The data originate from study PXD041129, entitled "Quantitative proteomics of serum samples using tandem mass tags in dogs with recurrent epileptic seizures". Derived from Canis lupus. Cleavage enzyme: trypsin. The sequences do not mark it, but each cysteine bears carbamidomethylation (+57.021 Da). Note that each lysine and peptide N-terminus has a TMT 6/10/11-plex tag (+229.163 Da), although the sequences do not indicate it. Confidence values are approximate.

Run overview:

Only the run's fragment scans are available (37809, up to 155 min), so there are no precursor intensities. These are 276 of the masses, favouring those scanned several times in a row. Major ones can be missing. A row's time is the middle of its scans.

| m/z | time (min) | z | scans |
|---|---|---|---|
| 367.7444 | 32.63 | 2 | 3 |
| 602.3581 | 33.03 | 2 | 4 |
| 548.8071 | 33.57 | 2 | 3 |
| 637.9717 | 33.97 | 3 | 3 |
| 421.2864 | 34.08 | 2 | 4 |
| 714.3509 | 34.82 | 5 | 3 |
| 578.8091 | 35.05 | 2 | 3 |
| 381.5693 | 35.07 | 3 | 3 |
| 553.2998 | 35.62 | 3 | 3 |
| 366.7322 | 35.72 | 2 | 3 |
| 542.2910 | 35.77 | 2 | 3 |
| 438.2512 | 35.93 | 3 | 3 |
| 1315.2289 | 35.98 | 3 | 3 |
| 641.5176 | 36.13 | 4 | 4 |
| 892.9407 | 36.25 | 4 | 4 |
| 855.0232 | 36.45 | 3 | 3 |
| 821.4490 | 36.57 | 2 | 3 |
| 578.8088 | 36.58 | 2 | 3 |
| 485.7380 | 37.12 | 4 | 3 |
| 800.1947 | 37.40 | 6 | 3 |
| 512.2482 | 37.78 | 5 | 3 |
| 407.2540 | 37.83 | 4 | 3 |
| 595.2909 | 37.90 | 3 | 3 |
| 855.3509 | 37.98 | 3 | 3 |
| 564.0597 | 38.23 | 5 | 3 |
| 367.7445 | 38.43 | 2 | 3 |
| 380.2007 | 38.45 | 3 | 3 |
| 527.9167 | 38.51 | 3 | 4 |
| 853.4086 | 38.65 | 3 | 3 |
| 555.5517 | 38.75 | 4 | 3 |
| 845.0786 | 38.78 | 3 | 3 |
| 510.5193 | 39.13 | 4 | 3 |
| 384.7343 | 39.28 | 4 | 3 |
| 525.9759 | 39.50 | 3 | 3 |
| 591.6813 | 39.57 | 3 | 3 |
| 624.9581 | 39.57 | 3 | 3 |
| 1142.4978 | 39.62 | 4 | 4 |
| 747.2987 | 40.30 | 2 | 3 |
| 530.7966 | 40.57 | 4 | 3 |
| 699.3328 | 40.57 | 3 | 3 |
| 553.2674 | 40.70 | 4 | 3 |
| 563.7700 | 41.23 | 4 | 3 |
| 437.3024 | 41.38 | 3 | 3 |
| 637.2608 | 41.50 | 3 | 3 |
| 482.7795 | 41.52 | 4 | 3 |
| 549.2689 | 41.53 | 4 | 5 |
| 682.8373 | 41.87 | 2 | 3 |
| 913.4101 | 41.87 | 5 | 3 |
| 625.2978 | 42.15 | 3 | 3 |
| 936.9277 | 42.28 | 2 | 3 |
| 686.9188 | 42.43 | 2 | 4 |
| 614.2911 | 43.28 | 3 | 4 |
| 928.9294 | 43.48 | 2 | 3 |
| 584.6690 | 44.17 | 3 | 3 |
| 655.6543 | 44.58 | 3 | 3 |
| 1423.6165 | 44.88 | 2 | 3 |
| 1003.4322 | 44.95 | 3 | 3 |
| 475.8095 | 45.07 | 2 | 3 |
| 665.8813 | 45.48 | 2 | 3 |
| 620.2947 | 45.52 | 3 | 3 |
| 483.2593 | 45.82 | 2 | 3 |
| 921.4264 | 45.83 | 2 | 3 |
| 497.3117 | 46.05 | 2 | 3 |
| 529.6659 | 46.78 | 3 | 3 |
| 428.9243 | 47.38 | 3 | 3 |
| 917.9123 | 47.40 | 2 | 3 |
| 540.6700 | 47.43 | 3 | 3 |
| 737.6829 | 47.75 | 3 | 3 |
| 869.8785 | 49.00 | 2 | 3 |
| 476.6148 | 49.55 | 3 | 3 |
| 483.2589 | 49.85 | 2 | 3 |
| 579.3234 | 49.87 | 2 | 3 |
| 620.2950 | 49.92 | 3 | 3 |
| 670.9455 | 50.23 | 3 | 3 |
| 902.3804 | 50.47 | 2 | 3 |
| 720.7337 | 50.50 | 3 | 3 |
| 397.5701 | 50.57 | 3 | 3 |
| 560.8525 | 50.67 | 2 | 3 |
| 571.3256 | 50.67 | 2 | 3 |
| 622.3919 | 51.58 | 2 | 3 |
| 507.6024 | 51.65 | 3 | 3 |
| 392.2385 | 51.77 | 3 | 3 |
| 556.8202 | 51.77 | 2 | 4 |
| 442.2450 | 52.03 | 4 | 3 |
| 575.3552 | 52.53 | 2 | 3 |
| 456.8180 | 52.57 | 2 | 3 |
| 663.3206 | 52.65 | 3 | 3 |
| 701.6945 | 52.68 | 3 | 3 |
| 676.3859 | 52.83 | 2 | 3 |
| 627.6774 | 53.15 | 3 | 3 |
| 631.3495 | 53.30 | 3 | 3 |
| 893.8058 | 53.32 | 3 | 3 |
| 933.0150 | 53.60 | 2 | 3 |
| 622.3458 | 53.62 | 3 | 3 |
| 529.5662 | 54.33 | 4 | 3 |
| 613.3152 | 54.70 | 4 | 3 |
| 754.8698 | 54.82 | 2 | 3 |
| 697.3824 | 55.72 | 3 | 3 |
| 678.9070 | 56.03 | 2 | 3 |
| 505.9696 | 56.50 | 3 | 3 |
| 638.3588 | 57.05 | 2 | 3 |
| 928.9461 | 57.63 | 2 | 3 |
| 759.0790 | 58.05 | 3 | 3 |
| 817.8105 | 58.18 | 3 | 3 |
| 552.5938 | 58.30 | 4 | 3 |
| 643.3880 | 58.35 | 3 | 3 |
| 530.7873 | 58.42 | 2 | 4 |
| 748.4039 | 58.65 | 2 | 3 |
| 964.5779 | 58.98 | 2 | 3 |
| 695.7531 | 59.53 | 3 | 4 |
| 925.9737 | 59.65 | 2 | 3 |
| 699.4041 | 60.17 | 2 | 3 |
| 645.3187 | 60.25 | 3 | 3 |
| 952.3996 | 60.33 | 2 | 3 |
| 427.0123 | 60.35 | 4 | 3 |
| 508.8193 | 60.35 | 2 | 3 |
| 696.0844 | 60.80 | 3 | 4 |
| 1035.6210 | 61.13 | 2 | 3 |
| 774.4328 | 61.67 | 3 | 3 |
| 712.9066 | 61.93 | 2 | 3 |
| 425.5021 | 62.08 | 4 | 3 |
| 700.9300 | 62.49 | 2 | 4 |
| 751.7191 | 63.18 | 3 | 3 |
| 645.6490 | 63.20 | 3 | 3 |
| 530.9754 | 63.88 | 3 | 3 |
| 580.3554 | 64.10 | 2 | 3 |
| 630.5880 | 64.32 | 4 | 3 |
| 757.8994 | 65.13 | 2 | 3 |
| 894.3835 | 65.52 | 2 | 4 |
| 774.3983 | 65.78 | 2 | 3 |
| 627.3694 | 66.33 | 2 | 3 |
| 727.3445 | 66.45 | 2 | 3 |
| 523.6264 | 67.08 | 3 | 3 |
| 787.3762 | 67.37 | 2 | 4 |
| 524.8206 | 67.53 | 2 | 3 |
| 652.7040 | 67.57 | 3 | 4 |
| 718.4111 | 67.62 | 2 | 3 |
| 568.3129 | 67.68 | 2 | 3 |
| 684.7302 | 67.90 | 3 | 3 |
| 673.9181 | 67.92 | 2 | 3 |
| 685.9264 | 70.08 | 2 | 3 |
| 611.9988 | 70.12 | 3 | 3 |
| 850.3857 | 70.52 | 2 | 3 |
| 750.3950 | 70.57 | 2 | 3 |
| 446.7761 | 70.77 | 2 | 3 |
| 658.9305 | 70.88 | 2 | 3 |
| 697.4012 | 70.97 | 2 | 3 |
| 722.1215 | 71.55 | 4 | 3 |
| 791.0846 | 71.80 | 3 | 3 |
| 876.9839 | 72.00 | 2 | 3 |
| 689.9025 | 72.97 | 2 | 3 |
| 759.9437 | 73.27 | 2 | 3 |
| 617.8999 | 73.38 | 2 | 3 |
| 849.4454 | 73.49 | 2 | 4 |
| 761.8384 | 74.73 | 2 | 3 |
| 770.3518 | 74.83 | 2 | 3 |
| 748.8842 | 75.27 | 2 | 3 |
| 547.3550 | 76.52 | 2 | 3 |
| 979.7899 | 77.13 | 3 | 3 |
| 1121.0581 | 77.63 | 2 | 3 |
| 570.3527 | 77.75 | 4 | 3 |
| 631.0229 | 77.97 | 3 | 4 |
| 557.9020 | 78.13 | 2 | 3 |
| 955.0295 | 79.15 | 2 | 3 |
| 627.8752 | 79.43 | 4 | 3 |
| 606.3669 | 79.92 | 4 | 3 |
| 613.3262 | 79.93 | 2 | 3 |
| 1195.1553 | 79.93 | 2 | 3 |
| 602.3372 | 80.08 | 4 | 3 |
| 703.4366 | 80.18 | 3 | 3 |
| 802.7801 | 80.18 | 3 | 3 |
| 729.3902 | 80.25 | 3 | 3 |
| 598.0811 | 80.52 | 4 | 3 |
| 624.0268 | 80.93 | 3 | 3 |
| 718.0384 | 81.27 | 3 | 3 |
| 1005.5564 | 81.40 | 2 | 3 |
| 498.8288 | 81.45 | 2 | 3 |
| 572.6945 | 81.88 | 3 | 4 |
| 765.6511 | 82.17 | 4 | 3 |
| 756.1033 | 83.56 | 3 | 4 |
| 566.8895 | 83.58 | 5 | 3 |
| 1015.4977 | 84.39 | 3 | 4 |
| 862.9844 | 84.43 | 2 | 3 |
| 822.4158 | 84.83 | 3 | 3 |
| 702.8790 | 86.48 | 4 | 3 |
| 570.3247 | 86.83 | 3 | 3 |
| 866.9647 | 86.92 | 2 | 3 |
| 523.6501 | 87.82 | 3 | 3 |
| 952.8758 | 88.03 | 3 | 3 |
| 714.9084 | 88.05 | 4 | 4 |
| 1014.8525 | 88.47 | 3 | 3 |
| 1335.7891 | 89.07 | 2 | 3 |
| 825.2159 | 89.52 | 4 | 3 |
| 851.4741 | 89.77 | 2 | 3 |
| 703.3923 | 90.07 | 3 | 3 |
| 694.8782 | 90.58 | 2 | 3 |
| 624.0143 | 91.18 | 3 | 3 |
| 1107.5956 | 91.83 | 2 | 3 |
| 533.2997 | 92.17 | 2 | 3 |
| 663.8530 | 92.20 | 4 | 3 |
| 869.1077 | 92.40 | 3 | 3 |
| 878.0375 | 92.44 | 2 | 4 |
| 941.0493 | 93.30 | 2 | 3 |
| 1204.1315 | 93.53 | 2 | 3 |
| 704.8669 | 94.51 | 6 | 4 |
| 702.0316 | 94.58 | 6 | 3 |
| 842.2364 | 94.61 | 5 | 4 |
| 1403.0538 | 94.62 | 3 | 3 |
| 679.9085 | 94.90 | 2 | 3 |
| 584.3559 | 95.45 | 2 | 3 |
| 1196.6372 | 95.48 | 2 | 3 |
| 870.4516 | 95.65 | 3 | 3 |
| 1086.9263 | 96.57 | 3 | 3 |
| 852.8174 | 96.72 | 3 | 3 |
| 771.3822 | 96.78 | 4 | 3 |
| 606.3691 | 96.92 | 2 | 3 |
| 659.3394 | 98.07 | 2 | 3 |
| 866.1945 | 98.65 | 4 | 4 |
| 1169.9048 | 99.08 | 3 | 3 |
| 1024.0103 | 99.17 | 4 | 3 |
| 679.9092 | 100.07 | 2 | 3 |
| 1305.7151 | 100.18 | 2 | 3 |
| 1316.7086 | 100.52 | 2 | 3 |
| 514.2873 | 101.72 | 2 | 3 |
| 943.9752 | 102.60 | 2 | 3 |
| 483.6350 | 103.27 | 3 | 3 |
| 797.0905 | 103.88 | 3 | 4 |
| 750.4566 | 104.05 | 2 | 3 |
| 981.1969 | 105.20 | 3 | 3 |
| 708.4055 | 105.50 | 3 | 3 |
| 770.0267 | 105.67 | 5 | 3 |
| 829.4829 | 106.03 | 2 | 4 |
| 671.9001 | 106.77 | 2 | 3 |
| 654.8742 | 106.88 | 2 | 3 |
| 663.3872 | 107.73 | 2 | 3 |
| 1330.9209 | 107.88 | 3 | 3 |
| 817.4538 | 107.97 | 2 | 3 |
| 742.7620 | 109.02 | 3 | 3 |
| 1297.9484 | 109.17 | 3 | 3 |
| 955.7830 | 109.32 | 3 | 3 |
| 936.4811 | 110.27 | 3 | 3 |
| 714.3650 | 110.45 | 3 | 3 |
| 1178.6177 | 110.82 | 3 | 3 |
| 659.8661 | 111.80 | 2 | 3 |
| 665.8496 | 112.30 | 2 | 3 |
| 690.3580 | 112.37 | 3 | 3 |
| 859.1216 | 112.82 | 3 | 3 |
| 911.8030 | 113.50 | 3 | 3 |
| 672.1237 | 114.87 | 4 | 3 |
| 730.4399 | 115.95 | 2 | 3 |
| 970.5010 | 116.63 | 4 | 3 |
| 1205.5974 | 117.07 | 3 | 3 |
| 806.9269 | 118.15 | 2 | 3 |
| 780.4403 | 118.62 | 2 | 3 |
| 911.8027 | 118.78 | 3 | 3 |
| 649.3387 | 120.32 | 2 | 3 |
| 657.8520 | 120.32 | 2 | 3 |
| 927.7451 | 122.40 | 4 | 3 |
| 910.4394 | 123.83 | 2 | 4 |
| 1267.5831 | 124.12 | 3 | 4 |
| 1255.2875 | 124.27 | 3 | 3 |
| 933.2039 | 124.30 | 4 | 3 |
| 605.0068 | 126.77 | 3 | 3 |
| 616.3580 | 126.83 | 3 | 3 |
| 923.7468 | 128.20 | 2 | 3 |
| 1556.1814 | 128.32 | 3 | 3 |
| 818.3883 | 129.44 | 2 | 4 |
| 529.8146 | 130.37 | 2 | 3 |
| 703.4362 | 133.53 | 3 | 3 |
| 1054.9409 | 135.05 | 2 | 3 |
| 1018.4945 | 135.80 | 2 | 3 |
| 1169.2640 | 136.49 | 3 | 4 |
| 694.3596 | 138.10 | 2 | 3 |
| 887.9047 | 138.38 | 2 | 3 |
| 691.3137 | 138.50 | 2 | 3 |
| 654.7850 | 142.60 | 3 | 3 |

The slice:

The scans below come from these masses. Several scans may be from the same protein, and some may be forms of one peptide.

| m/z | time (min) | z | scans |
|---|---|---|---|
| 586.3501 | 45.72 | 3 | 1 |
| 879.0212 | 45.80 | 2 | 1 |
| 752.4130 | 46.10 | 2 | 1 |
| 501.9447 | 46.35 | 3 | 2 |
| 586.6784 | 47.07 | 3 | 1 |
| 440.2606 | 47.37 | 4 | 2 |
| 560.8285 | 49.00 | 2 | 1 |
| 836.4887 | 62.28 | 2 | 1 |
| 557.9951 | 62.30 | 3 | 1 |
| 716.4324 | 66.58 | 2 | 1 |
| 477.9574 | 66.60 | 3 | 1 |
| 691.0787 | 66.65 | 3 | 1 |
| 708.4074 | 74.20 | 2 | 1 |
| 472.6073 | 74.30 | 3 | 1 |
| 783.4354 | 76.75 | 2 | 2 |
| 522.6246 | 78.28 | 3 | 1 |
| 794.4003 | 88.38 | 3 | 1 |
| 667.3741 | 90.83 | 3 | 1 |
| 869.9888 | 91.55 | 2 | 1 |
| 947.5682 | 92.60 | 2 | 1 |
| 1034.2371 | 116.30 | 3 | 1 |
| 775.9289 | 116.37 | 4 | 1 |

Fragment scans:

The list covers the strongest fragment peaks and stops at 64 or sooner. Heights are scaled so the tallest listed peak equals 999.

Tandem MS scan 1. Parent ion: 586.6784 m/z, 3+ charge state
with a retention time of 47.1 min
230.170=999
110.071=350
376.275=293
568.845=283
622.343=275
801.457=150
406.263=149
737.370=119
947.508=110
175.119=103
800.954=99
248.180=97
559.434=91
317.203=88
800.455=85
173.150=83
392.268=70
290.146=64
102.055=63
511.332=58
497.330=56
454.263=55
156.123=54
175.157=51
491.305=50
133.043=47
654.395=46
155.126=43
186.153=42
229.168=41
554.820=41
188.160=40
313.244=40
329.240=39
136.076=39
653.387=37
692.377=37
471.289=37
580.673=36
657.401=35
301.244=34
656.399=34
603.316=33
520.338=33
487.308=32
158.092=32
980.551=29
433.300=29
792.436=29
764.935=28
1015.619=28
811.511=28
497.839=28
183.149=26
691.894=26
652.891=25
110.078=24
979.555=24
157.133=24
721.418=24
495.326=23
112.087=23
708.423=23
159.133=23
Best hit: SHKPLN[+0.9840]MDK [99%]
Source protein: C4a anaphylatoxin (LOC481722, A0A8P0PB17)
Fragment assignments: 110.071 -> imm(H), 230.170 -> intact tag, 317.203 -> b1, 376.275 -> y1, 406.263 -> b3(2+), 454.263 -> b2, 491.305 -> y2, 511.332 -> b5(2+), 568.845 -> b6(2+), 580.673 -> parent-H2O(3+), 622.343 -> y3, 652.891 -> y7(2+), 653.387 -> y7(2+) isotope, 721.418 -> y8(2+), 737.370 -> y4, 811.511 -> b3, 947.508 -> y6

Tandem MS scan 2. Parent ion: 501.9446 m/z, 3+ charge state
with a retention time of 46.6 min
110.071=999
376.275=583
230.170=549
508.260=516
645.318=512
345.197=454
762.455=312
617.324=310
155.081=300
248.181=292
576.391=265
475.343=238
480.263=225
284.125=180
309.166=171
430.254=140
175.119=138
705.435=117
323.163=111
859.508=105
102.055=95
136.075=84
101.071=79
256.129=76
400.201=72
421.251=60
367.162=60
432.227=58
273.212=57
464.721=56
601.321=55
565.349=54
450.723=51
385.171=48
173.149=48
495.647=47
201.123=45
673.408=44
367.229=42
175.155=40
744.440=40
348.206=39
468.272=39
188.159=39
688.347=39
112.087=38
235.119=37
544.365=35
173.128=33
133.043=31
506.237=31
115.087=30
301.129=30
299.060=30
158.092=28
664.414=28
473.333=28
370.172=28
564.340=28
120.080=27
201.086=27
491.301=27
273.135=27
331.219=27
Best hit: DYHPGETVK [99%]
Source protein: C4a anaphylatoxin (LOC481722, A0A8P0PB17)
Fragment assignments: 102.055 -> imm(E), 110.071 -> imm(H), 136.075 -> imm(Y), 155.081 -> int. PG, 173.128 -> int. TV-CO, 201.123 -> int. TV, 230.170 -> intact tag, 235.119 -> int. HP, 273.135 -> int. YH-CO, 284.125 -> int. PGE, 301.129 -> int. YH, 323.163 -> b3(2+), 345.197 -> b1, 376.275 -> y1, 385.171 -> int. PGET, 400.201 -> b5(2+), 421.251 -> y6-H2O(2+), 430.254 -> y6(2+), 464.721 -> b6(2+), 475.343 -> y2, 480.263 -> a2, 506.237 -> b7-H2O(2+), 508.260 -> b2, 576.391 -> y3, 617.324 -> a3, 645.318 -> b3, 705.435 -> y4, 744.440 -> y5-H2O, 762.455 -> y5, 859.508 -> y6

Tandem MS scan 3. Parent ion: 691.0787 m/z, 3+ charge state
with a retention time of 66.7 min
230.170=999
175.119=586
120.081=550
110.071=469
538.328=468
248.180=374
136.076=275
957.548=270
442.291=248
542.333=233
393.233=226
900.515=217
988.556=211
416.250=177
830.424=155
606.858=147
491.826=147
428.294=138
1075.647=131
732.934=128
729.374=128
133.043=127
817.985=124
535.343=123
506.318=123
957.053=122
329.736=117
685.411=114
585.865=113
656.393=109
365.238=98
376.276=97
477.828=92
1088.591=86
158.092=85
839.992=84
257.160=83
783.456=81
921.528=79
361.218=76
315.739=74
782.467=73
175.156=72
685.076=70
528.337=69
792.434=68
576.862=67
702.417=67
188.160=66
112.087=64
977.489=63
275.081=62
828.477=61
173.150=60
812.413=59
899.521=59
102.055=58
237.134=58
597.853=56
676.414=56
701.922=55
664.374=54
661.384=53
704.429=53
Best hit: YIYGKPVQGVAYVR [90%]
Source protein: C4a anaphylatoxin (LOC481722, A0A8P0PB17)
Fragment assignments: 112.087 -> imm(R-NH3), 136.076 -> imm(Y), 158.092 -> y1-NH3, 175.119 -> y1, 230.170 -> intact tag, 257.160 -> y2-NH3, 365.238 -> a1, 393.233 -> b1, 506.318 -> b2, 542.333 -> b5(2+), 664.374 -> y6, 685.076 -> parent-H2O(3+), 685.411 -> parent-H2O(3+) isotope, 701.922 -> y11(2+), 704.429 -> b8(2+), 732.934 -> b9(2+), 782.467 -> b10(2+), 783.456 -> y12(2+), 792.434 -> y7, 817.985 -> b11(2+), 839.992 -> y13(2+), 899.521 -> b12(2+), 988.556 -> y9

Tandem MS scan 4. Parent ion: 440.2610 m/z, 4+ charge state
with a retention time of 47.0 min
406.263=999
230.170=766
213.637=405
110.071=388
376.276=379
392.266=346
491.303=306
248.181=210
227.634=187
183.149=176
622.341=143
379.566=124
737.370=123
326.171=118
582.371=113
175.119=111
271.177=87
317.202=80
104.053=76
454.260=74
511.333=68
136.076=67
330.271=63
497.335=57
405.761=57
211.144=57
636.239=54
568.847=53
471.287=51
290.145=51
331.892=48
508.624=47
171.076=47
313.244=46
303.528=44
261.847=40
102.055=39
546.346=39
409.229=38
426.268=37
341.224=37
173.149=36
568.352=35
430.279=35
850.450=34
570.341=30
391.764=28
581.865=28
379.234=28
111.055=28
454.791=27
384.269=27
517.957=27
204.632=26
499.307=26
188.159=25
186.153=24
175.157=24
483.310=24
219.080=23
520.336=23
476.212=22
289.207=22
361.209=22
Same neutral mass as scan 1, at another charge and at about the same time. The peaks in common include scan 1's b2, b3(2+), b5(2+), b6(2+), y1, y2, y3 and y4.
Best hit: SHKPLN[+0.9840]MDK [99%]
Source protein: C4a anaphylatoxin (LOC481722, A0A8P0PB17)
Fragment assignments: 104.053 -> imm(M), 110.071 -> imm(H), 183.149 -> int. PL-CO, 211.144 -> int. PL, 227.634 -> b2(2+), 230.170 -> intact tag, 271.177 -> b3(3+), 289.207 -> a1, 303.528 -> b4(3+), 317.202 -> b1, 326.171 -> int. PLN[+0.9840], 341.224 -> b5(3+), 361.209 -> y8(4+), 376.276 -> y1, 379.566 -> b6(3+), 406.263 -> b3(2+), 426.268 -> a2, 454.260 -> b2, 454.791 -> b4(2+), 491.303 -> y2, 511.333 -> b5(2+), 568.847 -> b6(2+), 622.341 -> y3, 737.370 -> y4, 850.450 -> y5

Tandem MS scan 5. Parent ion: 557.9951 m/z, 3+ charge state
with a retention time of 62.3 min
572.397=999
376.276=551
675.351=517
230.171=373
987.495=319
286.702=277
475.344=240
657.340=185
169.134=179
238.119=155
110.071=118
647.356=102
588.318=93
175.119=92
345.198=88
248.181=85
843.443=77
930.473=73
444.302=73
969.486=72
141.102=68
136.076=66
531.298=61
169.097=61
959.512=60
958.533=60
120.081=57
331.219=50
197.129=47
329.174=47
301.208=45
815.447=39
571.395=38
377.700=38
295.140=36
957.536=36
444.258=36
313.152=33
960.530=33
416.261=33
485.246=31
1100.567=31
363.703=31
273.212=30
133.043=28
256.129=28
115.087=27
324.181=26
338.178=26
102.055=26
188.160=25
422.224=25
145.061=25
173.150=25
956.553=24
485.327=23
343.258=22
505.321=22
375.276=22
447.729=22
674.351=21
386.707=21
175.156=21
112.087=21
Best hit: DVSGSPASGIPVK [99%]
Source protein: C4a anaphylatoxin (LOC481722, A0A8P0PB17)
Fragment assignments: 141.102 -> int. PA-CO, 145.061 -> int. SG, 169.097 -> int. PA, 169.134 -> int. PV-CO, 197.129 -> int. PV, 230.171 -> intact tag, 238.119 -> int. SPA-H2O, 256.129 -> int. SPA, 286.702 -> y3(2+), 313.152 -> int. GSPA, 345.198 -> b1, 376.276 -> y1, 475.344 -> y2, 531.298 -> b3, 572.397 -> y3, 588.318 -> b4, 647.356 -> a5, 657.340 -> b5-H2O, 675.351 -> b5, 815.447 -> a7, 843.443 -> b7, 930.473 -> b8, 969.486 -> b9-H2O, 987.495 -> b9

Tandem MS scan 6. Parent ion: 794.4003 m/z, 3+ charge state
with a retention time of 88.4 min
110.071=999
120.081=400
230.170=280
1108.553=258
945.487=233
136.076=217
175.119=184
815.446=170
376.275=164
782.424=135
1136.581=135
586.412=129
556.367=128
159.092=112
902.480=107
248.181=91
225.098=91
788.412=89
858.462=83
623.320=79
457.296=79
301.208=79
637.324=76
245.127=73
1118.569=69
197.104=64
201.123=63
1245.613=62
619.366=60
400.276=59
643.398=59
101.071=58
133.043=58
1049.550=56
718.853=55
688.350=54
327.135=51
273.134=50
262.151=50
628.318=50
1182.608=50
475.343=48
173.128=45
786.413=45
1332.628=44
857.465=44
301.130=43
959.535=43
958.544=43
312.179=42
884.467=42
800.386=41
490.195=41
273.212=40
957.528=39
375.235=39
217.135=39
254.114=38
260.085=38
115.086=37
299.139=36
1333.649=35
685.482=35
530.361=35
Best hit: AVGVSGDSFSHYYYMILSR [99%]
Source protein: C4a anaphylatoxin (LOC481722, A0A8P0PB17)
Fragment assignments: 110.071 -> imm(H), 120.081 -> imm(F), 136.076 -> imm(Y), 173.128 -> int. LS-CO, 175.119 -> y1, 197.104 -> int. SH-CO, 201.123 -> int. LS, 225.098 -> int. SH, 230.170 -> intact tag, 245.127 -> y2-NH3, 262.151 -> y2, 273.134 -> int. HY-CO, 273.212 -> a1, 299.139 -> int. YY-CO, 301.130 -> int. HY, 301.208 -> b1, 327.135 -> int. YY, 375.235 -> y3, 400.276 -> b2, 457.296 -> b3, 490.195 -> int. YYY, 556.367 -> b4, 619.366 -> y5, 628.318 -> b11-H2O(2+), 637.324 -> b11(2+), 643.398 -> b5, 718.853 -> b12(2+), 782.424 -> y6, 800.386 -> b13(2+), 815.446 -> b7, 884.467 -> b8-H2O, 902.480 -> b8, 945.487 -> y7, 1049.550 -> b9, 1108.553 -> y8, 1118.569 -> b10-H2O, 1136.581 -> b10, 1245.613 -> y9

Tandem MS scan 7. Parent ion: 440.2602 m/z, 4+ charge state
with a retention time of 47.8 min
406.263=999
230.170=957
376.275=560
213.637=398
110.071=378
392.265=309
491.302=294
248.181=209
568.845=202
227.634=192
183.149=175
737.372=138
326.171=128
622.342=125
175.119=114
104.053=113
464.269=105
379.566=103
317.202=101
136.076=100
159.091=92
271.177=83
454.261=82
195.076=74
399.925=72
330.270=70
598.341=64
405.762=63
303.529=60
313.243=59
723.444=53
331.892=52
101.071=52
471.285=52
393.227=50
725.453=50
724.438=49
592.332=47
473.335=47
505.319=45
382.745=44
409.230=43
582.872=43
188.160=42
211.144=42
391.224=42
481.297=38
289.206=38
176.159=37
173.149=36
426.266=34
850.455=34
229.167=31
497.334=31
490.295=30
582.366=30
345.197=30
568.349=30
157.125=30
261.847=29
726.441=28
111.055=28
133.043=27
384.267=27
Same neutral mass as scan 1, at another charge. Shared peaks include that scan's b1, b2, b3(2+), b6(2+), y1, y2, y3 and y4.
Best hit: SHKPLN[+0.9840]MDK [99%]
Source protein: C4a anaphylatoxin (LOC481722, A0A8P0PB17)
Fragment assignments: 104.053 -> imm(M), 110.071 -> imm(H), 183.149 -> int. PL-CO, 211.144 -> int. PL, 227.634 -> b2(2+), 230.170 -> intact tag, 271.177 -> b3(3+), 289.206 -> a1, 303.529 -> b4(3+), 317.202 -> b1, 326.171 -> int. PLN[+0.9840], 376.275 -> y1, 379.566 -> b6(3+), 406.263 -> b3(2+), 426.266 -> a2, 454.261 -> b2, 491.302 -> y2, 568.845 -> b6(2+), 622.342 -> y3, 737.372 -> y4, 850.455 -> y5

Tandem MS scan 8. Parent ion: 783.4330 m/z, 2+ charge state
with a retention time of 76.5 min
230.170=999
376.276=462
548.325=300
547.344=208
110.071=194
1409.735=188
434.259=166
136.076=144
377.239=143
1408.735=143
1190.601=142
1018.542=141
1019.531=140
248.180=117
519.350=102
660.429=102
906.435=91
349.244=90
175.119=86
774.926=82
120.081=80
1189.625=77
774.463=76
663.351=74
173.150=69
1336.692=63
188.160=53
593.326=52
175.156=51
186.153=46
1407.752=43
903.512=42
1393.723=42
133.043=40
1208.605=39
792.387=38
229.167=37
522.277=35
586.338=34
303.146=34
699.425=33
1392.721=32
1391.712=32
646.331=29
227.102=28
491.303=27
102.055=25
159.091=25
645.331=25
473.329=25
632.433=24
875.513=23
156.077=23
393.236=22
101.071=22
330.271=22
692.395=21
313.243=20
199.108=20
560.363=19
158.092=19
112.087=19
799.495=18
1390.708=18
Best hit: FGLLNEN[+0.9840]GDK [99%]
Source protein: C4a anaphylatoxin (LOC481722, A0A8P0PB17)
Fragment assignments: 102.055 -> imm(E), 120.081 -> imm(F), 230.170 -> intact tag, 349.244 -> a1, 376.276 -> y1, 377.239 -> b1, 434.259 -> b2, 491.303 -> y2, 519.350 -> a3, 547.344 -> b3, 548.325 -> y3, 632.433 -> a4, 646.331 -> y4-NH3, 660.429 -> b4, 663.351 -> y4, 774.926 -> parent-NH3(2+), 792.387 -> y5, 875.513 -> a6, 903.512 -> b6, 906.435 -> y6, 1018.542 -> b7, 1189.625 -> y9

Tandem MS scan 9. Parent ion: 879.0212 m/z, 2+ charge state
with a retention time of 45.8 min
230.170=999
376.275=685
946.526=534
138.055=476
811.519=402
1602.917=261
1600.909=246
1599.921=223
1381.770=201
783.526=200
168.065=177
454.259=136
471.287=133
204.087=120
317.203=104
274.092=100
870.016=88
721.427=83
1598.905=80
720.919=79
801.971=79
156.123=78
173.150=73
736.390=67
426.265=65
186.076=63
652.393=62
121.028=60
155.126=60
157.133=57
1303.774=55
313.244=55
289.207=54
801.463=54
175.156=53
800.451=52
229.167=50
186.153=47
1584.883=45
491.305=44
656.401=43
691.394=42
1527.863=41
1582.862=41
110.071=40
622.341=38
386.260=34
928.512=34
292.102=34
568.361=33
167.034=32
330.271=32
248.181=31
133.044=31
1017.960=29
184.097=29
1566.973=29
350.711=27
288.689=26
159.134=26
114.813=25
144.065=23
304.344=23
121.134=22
Relative to scan 7, this peptide measures about 0.98 Da lighter. Shared peaks include that scan's b1, b2, y1, y2 and y3. Moved by the same mass, divided by the ion's charge: that scan's b6(2+) to 568.361, y4 to 736.390.
Best hit: SHKPLNMDK [99%]
Source protein: C4a anaphylatoxin (LOC481722, A0A8P0PB17)
Fragment assignments: 110.071 -> imm(H), 230.170 -> intact tag, 289.207 -> a1, 317.203 -> b1, 376.275 -> y1, 426.265 -> a2, 454.259 -> b2, 491.305 -> y2, 568.361 -> b6(2+), 622.341 -> y3, 652.393 -> y7(2+), 691.394 -> b8(2+), 720.919 -> y8(2+), 721.427 -> y8(2+) isotope, 736.390 -> y4, 783.526 -> a3, 811.519 -> b3, 870.016 -> parent-H2O(2+), 928.512 -> y6-H2O, 946.526 -> y6, 1303.774 -> y7, 1381.770 -> b8

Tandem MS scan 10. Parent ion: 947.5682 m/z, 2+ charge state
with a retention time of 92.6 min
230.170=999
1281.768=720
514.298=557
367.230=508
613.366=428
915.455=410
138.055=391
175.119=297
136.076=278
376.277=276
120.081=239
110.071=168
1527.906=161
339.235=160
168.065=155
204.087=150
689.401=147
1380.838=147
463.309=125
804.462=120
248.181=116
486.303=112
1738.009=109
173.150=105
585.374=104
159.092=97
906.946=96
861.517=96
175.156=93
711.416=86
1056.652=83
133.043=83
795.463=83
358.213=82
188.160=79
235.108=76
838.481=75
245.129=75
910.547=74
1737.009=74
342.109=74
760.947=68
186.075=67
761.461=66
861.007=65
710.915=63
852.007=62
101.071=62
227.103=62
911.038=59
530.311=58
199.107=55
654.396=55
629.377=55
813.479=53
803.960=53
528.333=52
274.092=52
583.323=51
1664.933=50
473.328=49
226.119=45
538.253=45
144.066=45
Best hit: HFVPGAPFLLQALVR [90%]
Source protein: C4a anaphylatoxin (LOC481722, A0A8P0PB17)
Fragment assignments: 101.071 -> imm(Q), 110.071 -> imm(H), 120.081 -> imm(F), 175.119 -> y1, 226.119 -> int. PGA, 230.170 -> intact tag, 339.235 -> a1, 358.213 -> int. PFL, 367.230 -> b1, 486.303 -> a2, 514.298 -> b2, 583.323 -> int. PGAPFL, 585.374 -> a3, 613.366 -> b3, 838.481 -> b6, 1056.652 -> y9, 1281.768 -> y12, 1380.838 -> y13, 1527.906 -> y14

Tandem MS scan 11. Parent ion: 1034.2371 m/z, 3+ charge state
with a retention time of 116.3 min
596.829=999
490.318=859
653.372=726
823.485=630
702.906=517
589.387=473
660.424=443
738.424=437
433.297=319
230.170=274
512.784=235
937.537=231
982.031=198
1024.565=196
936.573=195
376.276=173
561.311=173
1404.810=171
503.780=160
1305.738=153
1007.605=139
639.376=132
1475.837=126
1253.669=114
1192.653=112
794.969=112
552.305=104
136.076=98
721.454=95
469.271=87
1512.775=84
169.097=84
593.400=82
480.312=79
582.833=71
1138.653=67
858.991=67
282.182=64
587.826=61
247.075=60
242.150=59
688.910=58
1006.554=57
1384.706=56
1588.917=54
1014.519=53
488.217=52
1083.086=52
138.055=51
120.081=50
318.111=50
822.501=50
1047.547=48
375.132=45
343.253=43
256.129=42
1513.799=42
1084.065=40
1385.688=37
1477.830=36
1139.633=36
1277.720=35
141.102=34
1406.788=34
Best hit: LHLQTDSPALVALGAMDMALYAVGGK [99%]
Source protein: C4a anaphylatoxin (LOC481722, A0A8P0PB17)
Fragment assignments: 136.076 -> imm(Y), 141.102 -> int. PA-CO, 169.097 -> int. PA, 230.170 -> intact tag, 242.150 -> int. LQ, 247.075 -> int. MD, 256.129 -> int. SPA, 282.182 -> int. PAL, 318.111 -> int. AMD, 343.253 -> b1, 375.132 -> int. GAMD, 376.276 -> y1, 433.297 -> y2, 469.271 -> b6(2+), 480.312 -> b2, 490.318 -> y3, 503.780 -> b7-H2O(2+), 512.784 -> b7(2+), 552.305 -> b8-H2O(2+), 561.311 -> b8(2+), 587.826 -> b9-H2O(2+), 589.387 -> y4, 593.400 -> b3, 596.829 -> b9(2+), 653.372 -> b10(2+), 660.424 -> y5, 702.906 -> b11(2+), 721.454 -> b4, 738.424 -> b12(2+), 794.969 -> b13(2+), 822.501 -> b5, 823.485 -> y6, 858.991 -> b15(2+), 936.573 -> y7, 937.537 -> b6, 982.031 -> b17(2+), 1006.554 -> b7-H2O, 1007.605 -> y8, 1024.565 -> b7, 1047.547 -> b18(2+), 1138.653 -> y9, 1192.653 -> b9, 1253.669 -> y10, 1305.738 -> b10, 1384.706 -> y11, 1404.810 -> b11, 1475.837 -> b12, 1512.775 -> y13, 1588.917 -> b13

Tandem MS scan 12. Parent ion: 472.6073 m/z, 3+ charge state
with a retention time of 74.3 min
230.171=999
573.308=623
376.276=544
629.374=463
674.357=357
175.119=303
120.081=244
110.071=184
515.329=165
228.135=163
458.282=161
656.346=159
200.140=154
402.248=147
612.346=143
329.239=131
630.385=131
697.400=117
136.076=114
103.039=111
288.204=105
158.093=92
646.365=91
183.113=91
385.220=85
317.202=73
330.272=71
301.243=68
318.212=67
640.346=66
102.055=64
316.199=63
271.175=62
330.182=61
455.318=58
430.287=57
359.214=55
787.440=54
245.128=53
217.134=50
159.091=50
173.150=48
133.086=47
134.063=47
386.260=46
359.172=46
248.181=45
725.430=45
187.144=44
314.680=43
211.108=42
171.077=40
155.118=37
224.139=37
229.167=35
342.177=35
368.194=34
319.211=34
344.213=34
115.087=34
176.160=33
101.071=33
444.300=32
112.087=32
Best hit: VEDTLNLNLR [99%]
Source protein: C4a anaphylatoxin (LOC481722, A0A8P0PB17)
Fragment assignments: 102.055 -> imm(E), 112.087 -> imm(R-NH3), 158.093 -> y1-NH3, 175.119 -> y1, 200.140 -> int. LN-CO, 228.135 -> int. LN, 230.171 -> intact tag, 271.175 -> y2-NH3, 288.204 -> y2, 301.243 -> a1, 329.239 -> b1, 342.177 -> int. NLN, 385.220 -> y3-NH3, 402.248 -> y3, 430.287 -> a2, 458.282 -> b2, 515.329 -> y4, 573.308 -> b3, 612.346 -> y5-NH3, 629.374 -> y5, 646.365 -> a4, 656.346 -> b4-H2O, 674.357 -> b4, 725.430 -> y6-NH3, 787.440 -> b5

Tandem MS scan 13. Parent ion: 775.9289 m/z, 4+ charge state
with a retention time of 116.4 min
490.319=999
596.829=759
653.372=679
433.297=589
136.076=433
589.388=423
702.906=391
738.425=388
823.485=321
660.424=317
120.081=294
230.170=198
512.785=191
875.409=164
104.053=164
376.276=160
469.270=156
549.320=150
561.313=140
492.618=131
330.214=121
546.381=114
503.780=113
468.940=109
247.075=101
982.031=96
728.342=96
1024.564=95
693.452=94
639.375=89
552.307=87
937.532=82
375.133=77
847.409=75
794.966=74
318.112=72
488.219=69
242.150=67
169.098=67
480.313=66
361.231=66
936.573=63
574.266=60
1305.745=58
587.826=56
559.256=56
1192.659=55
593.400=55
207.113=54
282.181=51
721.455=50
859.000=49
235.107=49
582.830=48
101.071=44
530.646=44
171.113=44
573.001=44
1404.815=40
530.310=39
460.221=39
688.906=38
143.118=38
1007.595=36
The same neutral mass as scan 11, in a different charge state and at about the same time. The peaks in common include that scan's b17(2+), y1, y2, y3, y4, y5, y6 and y7.
Best hit: LHLQTDSPALVALGAMDMALYAVGGK [99%]
Source protein: C4a anaphylatoxin (LOC481722, A0A8P0PB17)
Fragment assignments: 101.071 -> imm(Q), 104.053 -> imm(M), 136.076 -> imm(Y), 143.118 -> int. VA-CO, 169.098 -> int. PA, 171.113 -> int. VA, 207.113 -> int. YA-CO, 230.170 -> intact tag, 235.107 -> int. YA, 242.150 -> int. LQ, 247.075 -> int. MD, 282.181 -> int. PAL, 318.112 -> int. AMD, 361.231 -> b4(2+), 375.133 -> int. GAMD, 376.276 -> y1, 433.297 -> y2, 469.270 -> b6(2+), 480.313 -> b2, 490.319 -> y3, 503.780 -> b7-H2O(2+), 512.785 -> b7(2+), 552.307 -> b8-H2O(2+), 561.313 -> b8(2+), 587.826 -> b9-H2O(2+), 589.388 -> y4, 593.400 -> b3, 596.829 -> b9(2+), 653.372 -> b10(2+), 660.424 -> y5, 702.906 -> b11(2+), 721.455 -> b4, 738.425 -> b12(2+), 794.966 -> b13(2+), 823.485 -> y6, 859.000 -> b15(2+), 936.573 -> y7, 937.532 -> b6, 982.031 -> b17(2+), 1024.564 -> b7, 1192.659 -> b9, 1305.745 -> b10, 1404.815 -> b11

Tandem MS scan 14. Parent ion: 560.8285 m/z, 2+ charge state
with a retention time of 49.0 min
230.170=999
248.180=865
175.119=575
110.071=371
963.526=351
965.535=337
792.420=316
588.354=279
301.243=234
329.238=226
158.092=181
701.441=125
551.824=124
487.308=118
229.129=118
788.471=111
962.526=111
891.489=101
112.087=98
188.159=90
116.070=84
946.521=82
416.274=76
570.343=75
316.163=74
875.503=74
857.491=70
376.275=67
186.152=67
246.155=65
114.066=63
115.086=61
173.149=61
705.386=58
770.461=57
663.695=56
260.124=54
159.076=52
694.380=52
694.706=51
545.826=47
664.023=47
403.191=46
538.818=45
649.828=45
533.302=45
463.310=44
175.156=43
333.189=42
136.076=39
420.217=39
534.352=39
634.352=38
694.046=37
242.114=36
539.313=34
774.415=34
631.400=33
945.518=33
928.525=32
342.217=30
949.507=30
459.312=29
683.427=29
Best hit: VSATLSSAR [99%]
Source protein: C4a anaphylatoxin (LOC481722, A0A8P0PB17)
Fragment assignments: 112.087 -> imm(R-NH3), 158.092 -> y1-NH3, 159.076 -> int. SA, 175.119 -> y1, 229.129 -> y2-NH3, 230.170 -> intact tag, 242.114 -> int. SAT-H2O, 246.155 -> y2, 260.124 -> int. SAT, 301.243 -> a1, 316.163 -> y3-NH3, 329.238 -> b1, 333.189 -> y3, 403.191 -> y4-NH3, 416.274 -> b2, 420.217 -> y4, 459.312 -> a3, 487.308 -> b3, 533.302 -> y5, 551.824 -> parent-H2O(2+), 570.343 -> b4-H2O, 588.354 -> b4, 634.352 -> y6, 683.427 -> b5-H2O, 701.441 -> b5, 705.386 -> y7, 770.461 -> b6-H2O, 774.415 -> y8-H2O, 788.471 -> b6, 792.420 -> y8, 857.491 -> b7-H2O, 875.503 -> b7, 928.525 -> b8-H2O

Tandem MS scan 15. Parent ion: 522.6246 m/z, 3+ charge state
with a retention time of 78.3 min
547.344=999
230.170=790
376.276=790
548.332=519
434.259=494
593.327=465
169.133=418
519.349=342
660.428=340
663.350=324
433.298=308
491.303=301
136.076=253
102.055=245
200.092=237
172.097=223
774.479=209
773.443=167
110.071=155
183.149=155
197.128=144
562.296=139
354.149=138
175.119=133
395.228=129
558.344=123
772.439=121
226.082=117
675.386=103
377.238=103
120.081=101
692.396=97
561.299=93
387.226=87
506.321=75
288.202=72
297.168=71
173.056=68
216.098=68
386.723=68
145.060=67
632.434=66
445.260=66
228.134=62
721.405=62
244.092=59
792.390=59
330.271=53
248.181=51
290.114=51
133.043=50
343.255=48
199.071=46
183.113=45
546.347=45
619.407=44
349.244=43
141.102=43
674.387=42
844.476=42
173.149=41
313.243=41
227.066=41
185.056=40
The same neutral mass as scan 8, at another charge, but 2 min later. Shared peaks include that scan's b1, b2, b3, b4, y1, y2, y4 and y5.
Best hit: FGLLNEN[+0.9840]GDK [90%]
Source protein: C4a anaphylatoxin (LOC481722, A0A8P0PB17)
Fragment assignments: 102.055 -> imm(E), 120.081 -> imm(F), 145.060 -> int. N[+0.9840]G-CO, 173.056 -> int. N[+0.9840]G, 216.098 -> int. NE-CO, 226.082 -> int. NE-H2O, 228.134 -> int. LN, 230.170 -> intact tag, 244.092 -> int. NE, 349.244 -> a1, 376.276 -> y1, 377.238 -> b1, 434.259 -> b2, 491.303 -> y2, 519.349 -> a3, 547.344 -> b3, 632.434 -> a4, 660.428 -> b4, 663.350 -> y4, 792.390 -> y5

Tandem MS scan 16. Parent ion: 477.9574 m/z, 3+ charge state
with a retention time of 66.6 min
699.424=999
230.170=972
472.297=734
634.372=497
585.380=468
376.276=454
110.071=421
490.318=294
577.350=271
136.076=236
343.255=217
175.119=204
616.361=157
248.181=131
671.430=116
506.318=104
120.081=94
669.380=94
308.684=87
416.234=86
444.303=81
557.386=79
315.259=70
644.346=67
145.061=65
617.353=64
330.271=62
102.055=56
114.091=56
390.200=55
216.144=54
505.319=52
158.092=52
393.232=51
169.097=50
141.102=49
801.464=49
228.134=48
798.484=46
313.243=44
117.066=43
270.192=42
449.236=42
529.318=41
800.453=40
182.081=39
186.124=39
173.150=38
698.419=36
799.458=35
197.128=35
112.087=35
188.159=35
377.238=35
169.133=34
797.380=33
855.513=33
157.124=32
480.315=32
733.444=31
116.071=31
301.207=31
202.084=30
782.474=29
Best hit: LELNVGSNK [99%]
Source protein: C4a anaphylatoxin (LOC481722, A0A8P0PB17)
Fragment assignments: 102.055 -> imm(E), 117.066 -> int. GS-CO, 145.061 -> int. GS, 202.084 -> int. SN, 228.134 -> int. LN, 230.170 -> intact tag, 308.684 -> y4-H2O(2+), 315.259 -> a1, 343.255 -> b1, 376.276 -> y1, 444.303 -> a2, 472.297 -> b2, 490.318 -> y2, 557.386 -> a3, 577.350 -> y3, 585.380 -> b3, 616.361 -> y4-H2O, 634.372 -> y4, 671.430 -> a4, 699.424 -> b4, 733.444 -> y5, 855.513 -> b6

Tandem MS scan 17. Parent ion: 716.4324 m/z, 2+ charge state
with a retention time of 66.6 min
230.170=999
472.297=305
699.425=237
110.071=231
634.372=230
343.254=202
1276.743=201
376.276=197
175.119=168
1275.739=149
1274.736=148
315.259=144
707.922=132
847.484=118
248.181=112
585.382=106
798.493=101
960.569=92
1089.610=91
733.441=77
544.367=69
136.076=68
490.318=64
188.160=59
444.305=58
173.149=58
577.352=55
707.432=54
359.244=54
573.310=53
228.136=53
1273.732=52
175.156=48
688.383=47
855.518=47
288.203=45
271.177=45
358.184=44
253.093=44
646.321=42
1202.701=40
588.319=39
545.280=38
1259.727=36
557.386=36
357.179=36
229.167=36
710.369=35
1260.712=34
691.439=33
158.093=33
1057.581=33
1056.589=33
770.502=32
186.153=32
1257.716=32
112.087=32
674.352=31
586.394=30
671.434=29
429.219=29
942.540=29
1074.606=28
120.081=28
Same neutral mass as scan 16, in a different charge state and at about the same time. The peaks in common include that scan's b3, b4, b6, y1, y2, y3, y4 and y5.
Best hit: LELNVGSNK [99%]
Source protein: C4a anaphylatoxin (LOC481722, A0A8P0PB17)
Fragment assignments: 228.136 -> int. LN, 230.170 -> intact tag, 315.259 -> a1, 343.254 -> b1, 357.179 -> int. ELN, 376.276 -> y1, 444.305 -> a2, 472.297 -> b2, 490.318 -> y2, 557.386 -> a3, 577.352 -> y3, 585.382 -> b3, 634.372 -> y4, 671.434 -> a4, 699.425 -> b4, 707.432 -> parent-H2O(2+), 707.922 -> parent-NH3(2+), 733.441 -> y5, 770.502 -> a5, 798.493 -> b5, 847.484 -> y6, 855.518 -> b6, 942.540 -> b7, 960.569 -> y7, 1056.589 -> b8, 1089.610 -> y8

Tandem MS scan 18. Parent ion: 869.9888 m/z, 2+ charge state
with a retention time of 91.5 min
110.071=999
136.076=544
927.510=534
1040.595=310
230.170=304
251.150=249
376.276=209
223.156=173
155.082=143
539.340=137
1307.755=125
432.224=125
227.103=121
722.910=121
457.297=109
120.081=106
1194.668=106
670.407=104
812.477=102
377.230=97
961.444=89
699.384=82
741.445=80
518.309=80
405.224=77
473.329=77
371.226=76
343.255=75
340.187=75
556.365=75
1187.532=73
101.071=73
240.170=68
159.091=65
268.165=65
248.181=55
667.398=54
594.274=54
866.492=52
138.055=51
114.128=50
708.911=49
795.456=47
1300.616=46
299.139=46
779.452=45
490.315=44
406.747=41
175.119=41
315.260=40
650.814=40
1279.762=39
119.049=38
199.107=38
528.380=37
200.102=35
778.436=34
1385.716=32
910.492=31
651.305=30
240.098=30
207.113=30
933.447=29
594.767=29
Best hit: LNVNAADLPGLHLY [99%]
Source protein: C4a anaphylatoxin (LOC481722, A0A8P0PB17)
Fragment assignments: 110.071 -> imm(H), 136.076 -> imm(Y), 155.082 -> int. PG, 223.156 -> int. LH-CO, 230.170 -> intact tag, 251.150 -> int. LH, 268.165 -> int. LPG, 315.260 -> a1, 343.255 -> b1, 405.224 -> int. PGLH, 432.224 -> y3, 457.297 -> b2, 518.309 -> int. PGLHL, 539.340 -> b3-NH3, 556.365 -> b3, 670.407 -> b4, 699.384 -> y6, 722.910 -> b12(2+), 741.445 -> b5, 779.452 -> b13(2+), 795.456 -> b6-NH3, 812.477 -> b6, 910.492 -> b7-NH3, 927.510 -> b7, 1040.595 -> b8, 1194.668 -> b10, 1279.762 -> a11, 1307.755 -> b11

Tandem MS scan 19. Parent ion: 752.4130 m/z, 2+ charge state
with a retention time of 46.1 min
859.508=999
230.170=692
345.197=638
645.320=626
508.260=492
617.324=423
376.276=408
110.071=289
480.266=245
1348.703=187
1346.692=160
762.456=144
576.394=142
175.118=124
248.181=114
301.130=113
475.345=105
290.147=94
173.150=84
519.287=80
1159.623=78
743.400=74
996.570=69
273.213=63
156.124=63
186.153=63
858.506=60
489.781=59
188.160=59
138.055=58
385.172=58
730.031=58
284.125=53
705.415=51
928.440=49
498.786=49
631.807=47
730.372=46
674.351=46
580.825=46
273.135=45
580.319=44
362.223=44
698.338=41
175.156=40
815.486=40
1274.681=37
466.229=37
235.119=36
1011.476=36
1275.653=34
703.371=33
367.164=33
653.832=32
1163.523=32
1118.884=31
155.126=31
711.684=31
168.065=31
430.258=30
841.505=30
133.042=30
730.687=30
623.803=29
Same neutral mass as scan 2, at another charge. Recurring here: that scan's b2, b3, y1, y2, y3, y5, y6 and y6(2+).
Best hit: DYHPGETVK [99%]
Source protein: C4a anaphylatoxin (LOC481722, A0A8P0PB17)
Fragment assignments: 110.071 -> imm(H), 230.170 -> intact tag, 235.119 -> int. HP, 273.135 -> int. YH-CO, 284.125 -> int. PGE, 301.130 -> int. YH, 345.197 -> b1, 376.276 -> y1, 385.172 -> int. PGET, 430.258 -> y6(2+), 475.345 -> y2, 480.266 -> a2, 489.781 -> y7-H2O(2+), 498.786 -> y7(2+), 508.260 -> b2, 576.394 -> y3, 580.319 -> y8(2+), 580.825 -> y8(2+) isotope, 617.324 -> a3, 645.320 -> b3, 762.456 -> y5, 841.505 -> y6-H2O, 859.508 -> y6, 928.440 -> b6, 996.570 -> y7, 1011.476 -> b7-H2O, 1159.623 -> y8

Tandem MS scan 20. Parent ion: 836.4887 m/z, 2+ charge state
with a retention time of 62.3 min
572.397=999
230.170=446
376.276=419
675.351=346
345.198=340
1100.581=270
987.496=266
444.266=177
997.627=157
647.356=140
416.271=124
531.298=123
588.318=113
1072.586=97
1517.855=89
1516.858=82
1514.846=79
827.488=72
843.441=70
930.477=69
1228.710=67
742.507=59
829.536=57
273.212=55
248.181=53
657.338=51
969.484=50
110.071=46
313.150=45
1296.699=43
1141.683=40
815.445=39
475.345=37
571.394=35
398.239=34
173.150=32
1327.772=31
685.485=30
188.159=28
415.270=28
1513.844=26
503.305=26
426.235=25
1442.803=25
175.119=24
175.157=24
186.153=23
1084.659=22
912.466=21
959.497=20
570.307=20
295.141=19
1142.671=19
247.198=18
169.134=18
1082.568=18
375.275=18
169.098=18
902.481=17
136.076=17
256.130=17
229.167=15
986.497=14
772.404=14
The same neutral mass as scan 5, in a different charge state and at about the same time. The peaks in common include scan 5's b4, b5, b7, b8, b9, y1, y2 and y3.
Best hit: DVSGSPASGIPVK [99%]
Source protein: C4a anaphylatoxin (LOC481722, A0A8P0PB17)
Fragment assignments: 169.098 -> int. PA, 230.170 -> intact tag, 256.130 -> int. SPA, 313.150 -> int. GSPA, 345.198 -> b1, 376.276 -> y1, 415.270 -> y6(2+), 416.271 -> a2, 426.235 -> int. PASGI, 444.266 -> b2, 475.345 -> y2, 503.305 -> a3, 531.298 -> b3, 570.307 -> b4-H2O, 572.397 -> y3, 588.318 -> b4, 647.356 -> a5, 657.338 -> b5-H2O, 675.351 -> b5, 685.485 -> y4, 742.507 -> y5, 772.404 -> b6, 815.445 -> a7, 827.488 -> parent-H2O(2+), 829.536 -> y6, 843.441 -> b7, 902.481 -> a8, 912.466 -> b8-H2O, 930.477 -> b8, 959.497 -> a9, 969.484 -> b9-H2O, 987.496 -> b9, 997.627 -> y8, 1072.586 -> a10, 1082.568 -> b10-H2O, 1084.659 -> y9, 1100.581 -> b10, 1141.683 -> y10, 1228.710 -> y11, 1296.699 -> b12, 1327.772 -> y12

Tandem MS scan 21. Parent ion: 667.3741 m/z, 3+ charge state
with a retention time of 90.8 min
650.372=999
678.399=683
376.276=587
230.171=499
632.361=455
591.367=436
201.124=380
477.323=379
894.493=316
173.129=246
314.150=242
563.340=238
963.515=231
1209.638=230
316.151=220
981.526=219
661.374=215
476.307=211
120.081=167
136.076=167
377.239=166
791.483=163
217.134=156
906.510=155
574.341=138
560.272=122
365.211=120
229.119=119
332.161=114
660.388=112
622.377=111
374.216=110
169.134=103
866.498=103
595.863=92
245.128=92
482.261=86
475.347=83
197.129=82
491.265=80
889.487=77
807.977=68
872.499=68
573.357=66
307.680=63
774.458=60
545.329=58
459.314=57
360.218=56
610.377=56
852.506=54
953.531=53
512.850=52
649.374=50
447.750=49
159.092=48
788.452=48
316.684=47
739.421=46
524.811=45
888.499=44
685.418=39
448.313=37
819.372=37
Best hit: FVSSPFSLDLSNTK [99%]
Source protein: C4a anaphylatoxin (LOC481722, A0A8P0PB17)
Fragment assignments: 120.081 -> imm(F), 173.129 -> int. SL-CO, 201.124 -> int. SL, 217.134 -> int. PF-CO, 229.119 -> int. LD, 230.171 -> intact tag, 245.128 -> int. PF, 314.150 -> int. SPF-H2O, 316.151 -> int. SLD, 332.161 -> int. SPF, 376.276 -> y1, 377.239 -> b1, 448.313 -> a2, 459.314 -> y2-H2O, 476.307 -> b2, 477.323 -> y2, 545.329 -> b3-H2O, 560.272 -> int. PFSLD, 563.340 -> b3, 573.357 -> y3-H2O, 574.341 -> y3-NH3, 591.367 -> y3, 622.377 -> a4, 632.361 -> b4-H2O, 650.372 -> b4, 660.388 -> y4-H2O, 661.374 -> parent-H2O(3+), 678.399 -> y4, 774.458 -> y5-NH3, 791.483 -> y5, 866.498 -> a6, 888.499 -> y6-H2O, 889.487 -> y6-NH3, 894.493 -> b6, 906.510 -> y6, 953.531 -> a7, 963.515 -> b7-H2O, 981.526 -> b7, 1209.638 -> b9

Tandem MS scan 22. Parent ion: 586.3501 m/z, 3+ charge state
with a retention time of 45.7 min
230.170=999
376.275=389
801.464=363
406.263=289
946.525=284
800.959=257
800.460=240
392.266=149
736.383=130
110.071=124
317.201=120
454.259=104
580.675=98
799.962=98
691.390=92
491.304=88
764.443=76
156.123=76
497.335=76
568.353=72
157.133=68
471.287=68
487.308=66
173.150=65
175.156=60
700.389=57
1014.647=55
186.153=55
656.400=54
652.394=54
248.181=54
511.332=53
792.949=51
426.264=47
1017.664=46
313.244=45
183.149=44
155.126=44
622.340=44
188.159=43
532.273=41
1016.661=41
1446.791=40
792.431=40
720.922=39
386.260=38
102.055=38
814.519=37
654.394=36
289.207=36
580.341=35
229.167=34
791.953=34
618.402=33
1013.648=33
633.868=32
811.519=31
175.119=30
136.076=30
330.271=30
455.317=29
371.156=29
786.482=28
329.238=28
Same neutral mass as scan 9, in a different charge state and at about the same time. Shared peaks include that scan's b8(2+), y1, y2, y3, y4, y6, y7(2+) and y8(2+).
Best hit: SHKPLNMDK [99%]
Source protein: C4a anaphylatoxin (LOC481722, A0A8P0PB17)
Fragment assignments: 110.071 -> imm(H), 230.170 -> intact tag, 289.207 -> a1, 317.201 -> b1, 376.275 -> y1, 406.263 -> b3(2+), 426.264 -> a2, 454.259 -> b2, 491.304 -> y2, 511.332 -> b5(2+), 568.353 -> b6(2+), 580.341 -> parent-H2O(3+), 580.675 -> parent-NH3(3+), 622.340 -> y3, 633.868 -> b7(2+), 652.394 -> y7(2+), 691.390 -> b8(2+), 720.922 -> y8(2+), 736.383 -> y4, 811.519 -> b3, 946.525 -> y6

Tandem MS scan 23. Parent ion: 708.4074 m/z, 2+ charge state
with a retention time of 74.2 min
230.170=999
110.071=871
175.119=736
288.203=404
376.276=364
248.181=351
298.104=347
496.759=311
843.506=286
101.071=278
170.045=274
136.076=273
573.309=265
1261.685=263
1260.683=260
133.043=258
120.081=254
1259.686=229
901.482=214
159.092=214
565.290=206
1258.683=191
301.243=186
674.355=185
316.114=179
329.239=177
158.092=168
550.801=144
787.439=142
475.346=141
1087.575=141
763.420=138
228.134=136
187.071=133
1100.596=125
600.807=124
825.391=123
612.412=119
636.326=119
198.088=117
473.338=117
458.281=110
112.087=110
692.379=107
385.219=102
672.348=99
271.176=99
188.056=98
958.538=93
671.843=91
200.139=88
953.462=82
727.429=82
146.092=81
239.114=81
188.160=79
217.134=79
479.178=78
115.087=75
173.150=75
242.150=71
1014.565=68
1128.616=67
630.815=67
Same neutral mass as scan 12, in a different charge state and at about the same time. Recurring here: scan 12's b1, b2, b3, b4, b5, y1 and y2.
Best hit: VEDTLNLNLR [99%]
Source protein: C4a anaphylatoxin (LOC481722, A0A8P0PB17)
Fragment assignments: 112.087 -> imm(R-NH3), 158.092 -> y1-NH3, 175.119 -> y1, 230.170 -> intact tag, 271.176 -> y2-NH3, 288.203 -> y2, 301.243 -> a1, 329.239 -> b1, 385.219 -> y3-NH3, 458.281 -> b2, 573.309 -> b3, 674.355 -> b4, 787.439 -> b5, 843.506 -> y7, 901.482 -> b6, 958.538 -> y8, 1014.565 -> b7, 1087.575 -> y9, 1128.616 -> b8

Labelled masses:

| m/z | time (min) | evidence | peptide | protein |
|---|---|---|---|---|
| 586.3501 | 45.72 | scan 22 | SHKPLNMDK | C4a anaphylatoxin (A0A8P0PB17) |
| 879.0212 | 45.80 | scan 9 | SHKPLNMDK | C4a anaphylatoxin (A0A8P0PB17) |
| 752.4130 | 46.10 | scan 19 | DYHPGETVK | C4a anaphylatoxin (A0A8P0PB17) |
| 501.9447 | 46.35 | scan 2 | DYHPGETVK | C4a anaphylatoxin (A0A8P0PB17) |
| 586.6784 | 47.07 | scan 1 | SHKPLN[+0.9840]MDK | C4a anaphylatoxin (A0A8P0PB17) |
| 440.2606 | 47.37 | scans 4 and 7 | SHKPLN[+0.9840]MDK | C4a anaphylatoxin (A0A8P0PB17) |
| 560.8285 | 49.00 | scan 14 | VSATLSSAR | C4a anaphylatoxin (A0A8P0PB17) |
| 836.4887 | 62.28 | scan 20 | DVSGSPASGIPVK | C4a anaphylatoxin (A0A8P0PB17) |
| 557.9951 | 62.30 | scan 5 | DVSGSPASGIPVK | C4a anaphylatoxin (A0A8P0PB17) |
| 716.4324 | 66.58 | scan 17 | LELNVGSNK | C4a anaphylatoxin (A0A8P0PB17) |
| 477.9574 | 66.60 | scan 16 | LELNVGSNK | C4a anaphylatoxin (A0A8P0PB17) |
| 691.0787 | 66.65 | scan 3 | YIYGKPVQGVAYVR | C4a anaphylatoxin (A0A8P0PB17) |
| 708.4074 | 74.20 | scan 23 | VEDTLNLNLR | C4a anaphylatoxin (A0A8P0PB17) |
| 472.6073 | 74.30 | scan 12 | VEDTLNLNLR | C4a anaphylatoxin (A0A8P0PB17) |
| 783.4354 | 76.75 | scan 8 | FGLLNEN[+0.9840]GDK | C4a anaphylatoxin (A0A8P0PB17) |
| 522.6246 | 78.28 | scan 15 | FGLLNEN[+0.9840]GDK | C4a anaphylatoxin (A0A8P0PB17) |
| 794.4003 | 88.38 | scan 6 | AVGVSGDSFSHYYYMILSR | C4a anaphylatoxin (A0A8P0PB17) |
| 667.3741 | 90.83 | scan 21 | FVSSPFSLDLSNTK | C4a anaphylatoxin (A0A8P0PB17) |
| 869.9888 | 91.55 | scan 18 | LNVNAADLPGLHLY | C4a anaphylatoxin (A0A8P0PB17) |
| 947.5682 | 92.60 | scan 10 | HFVPGAPFLLQALVR | C4a anaphylatoxin (A0A8P0PB17) |
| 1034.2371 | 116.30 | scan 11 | LHLQTDSPALVALGAMDMALYAVGGK | C4a anaphylatoxin (A0A8P0PB17) |
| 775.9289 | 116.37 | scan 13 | LHLQTDSPALVALGAMDMALYAVGGK | C4a anaphylatoxin (A0A8P0PB17) |

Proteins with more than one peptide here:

- Scans 1, 2, 3, 4, 5, 6, 7, 8, 9, 10, 11, 12, 13, 14, 15, 16, 17, 18, 19, 20, 21, 22 and 23: 13 peptides of C4a anaphylatoxin (LOC481722, A0A8P0PB17). These scans cover residues 422-445, 478-491, 514-527, 529-565, 637-665 and 724-776 of its 1898 residues.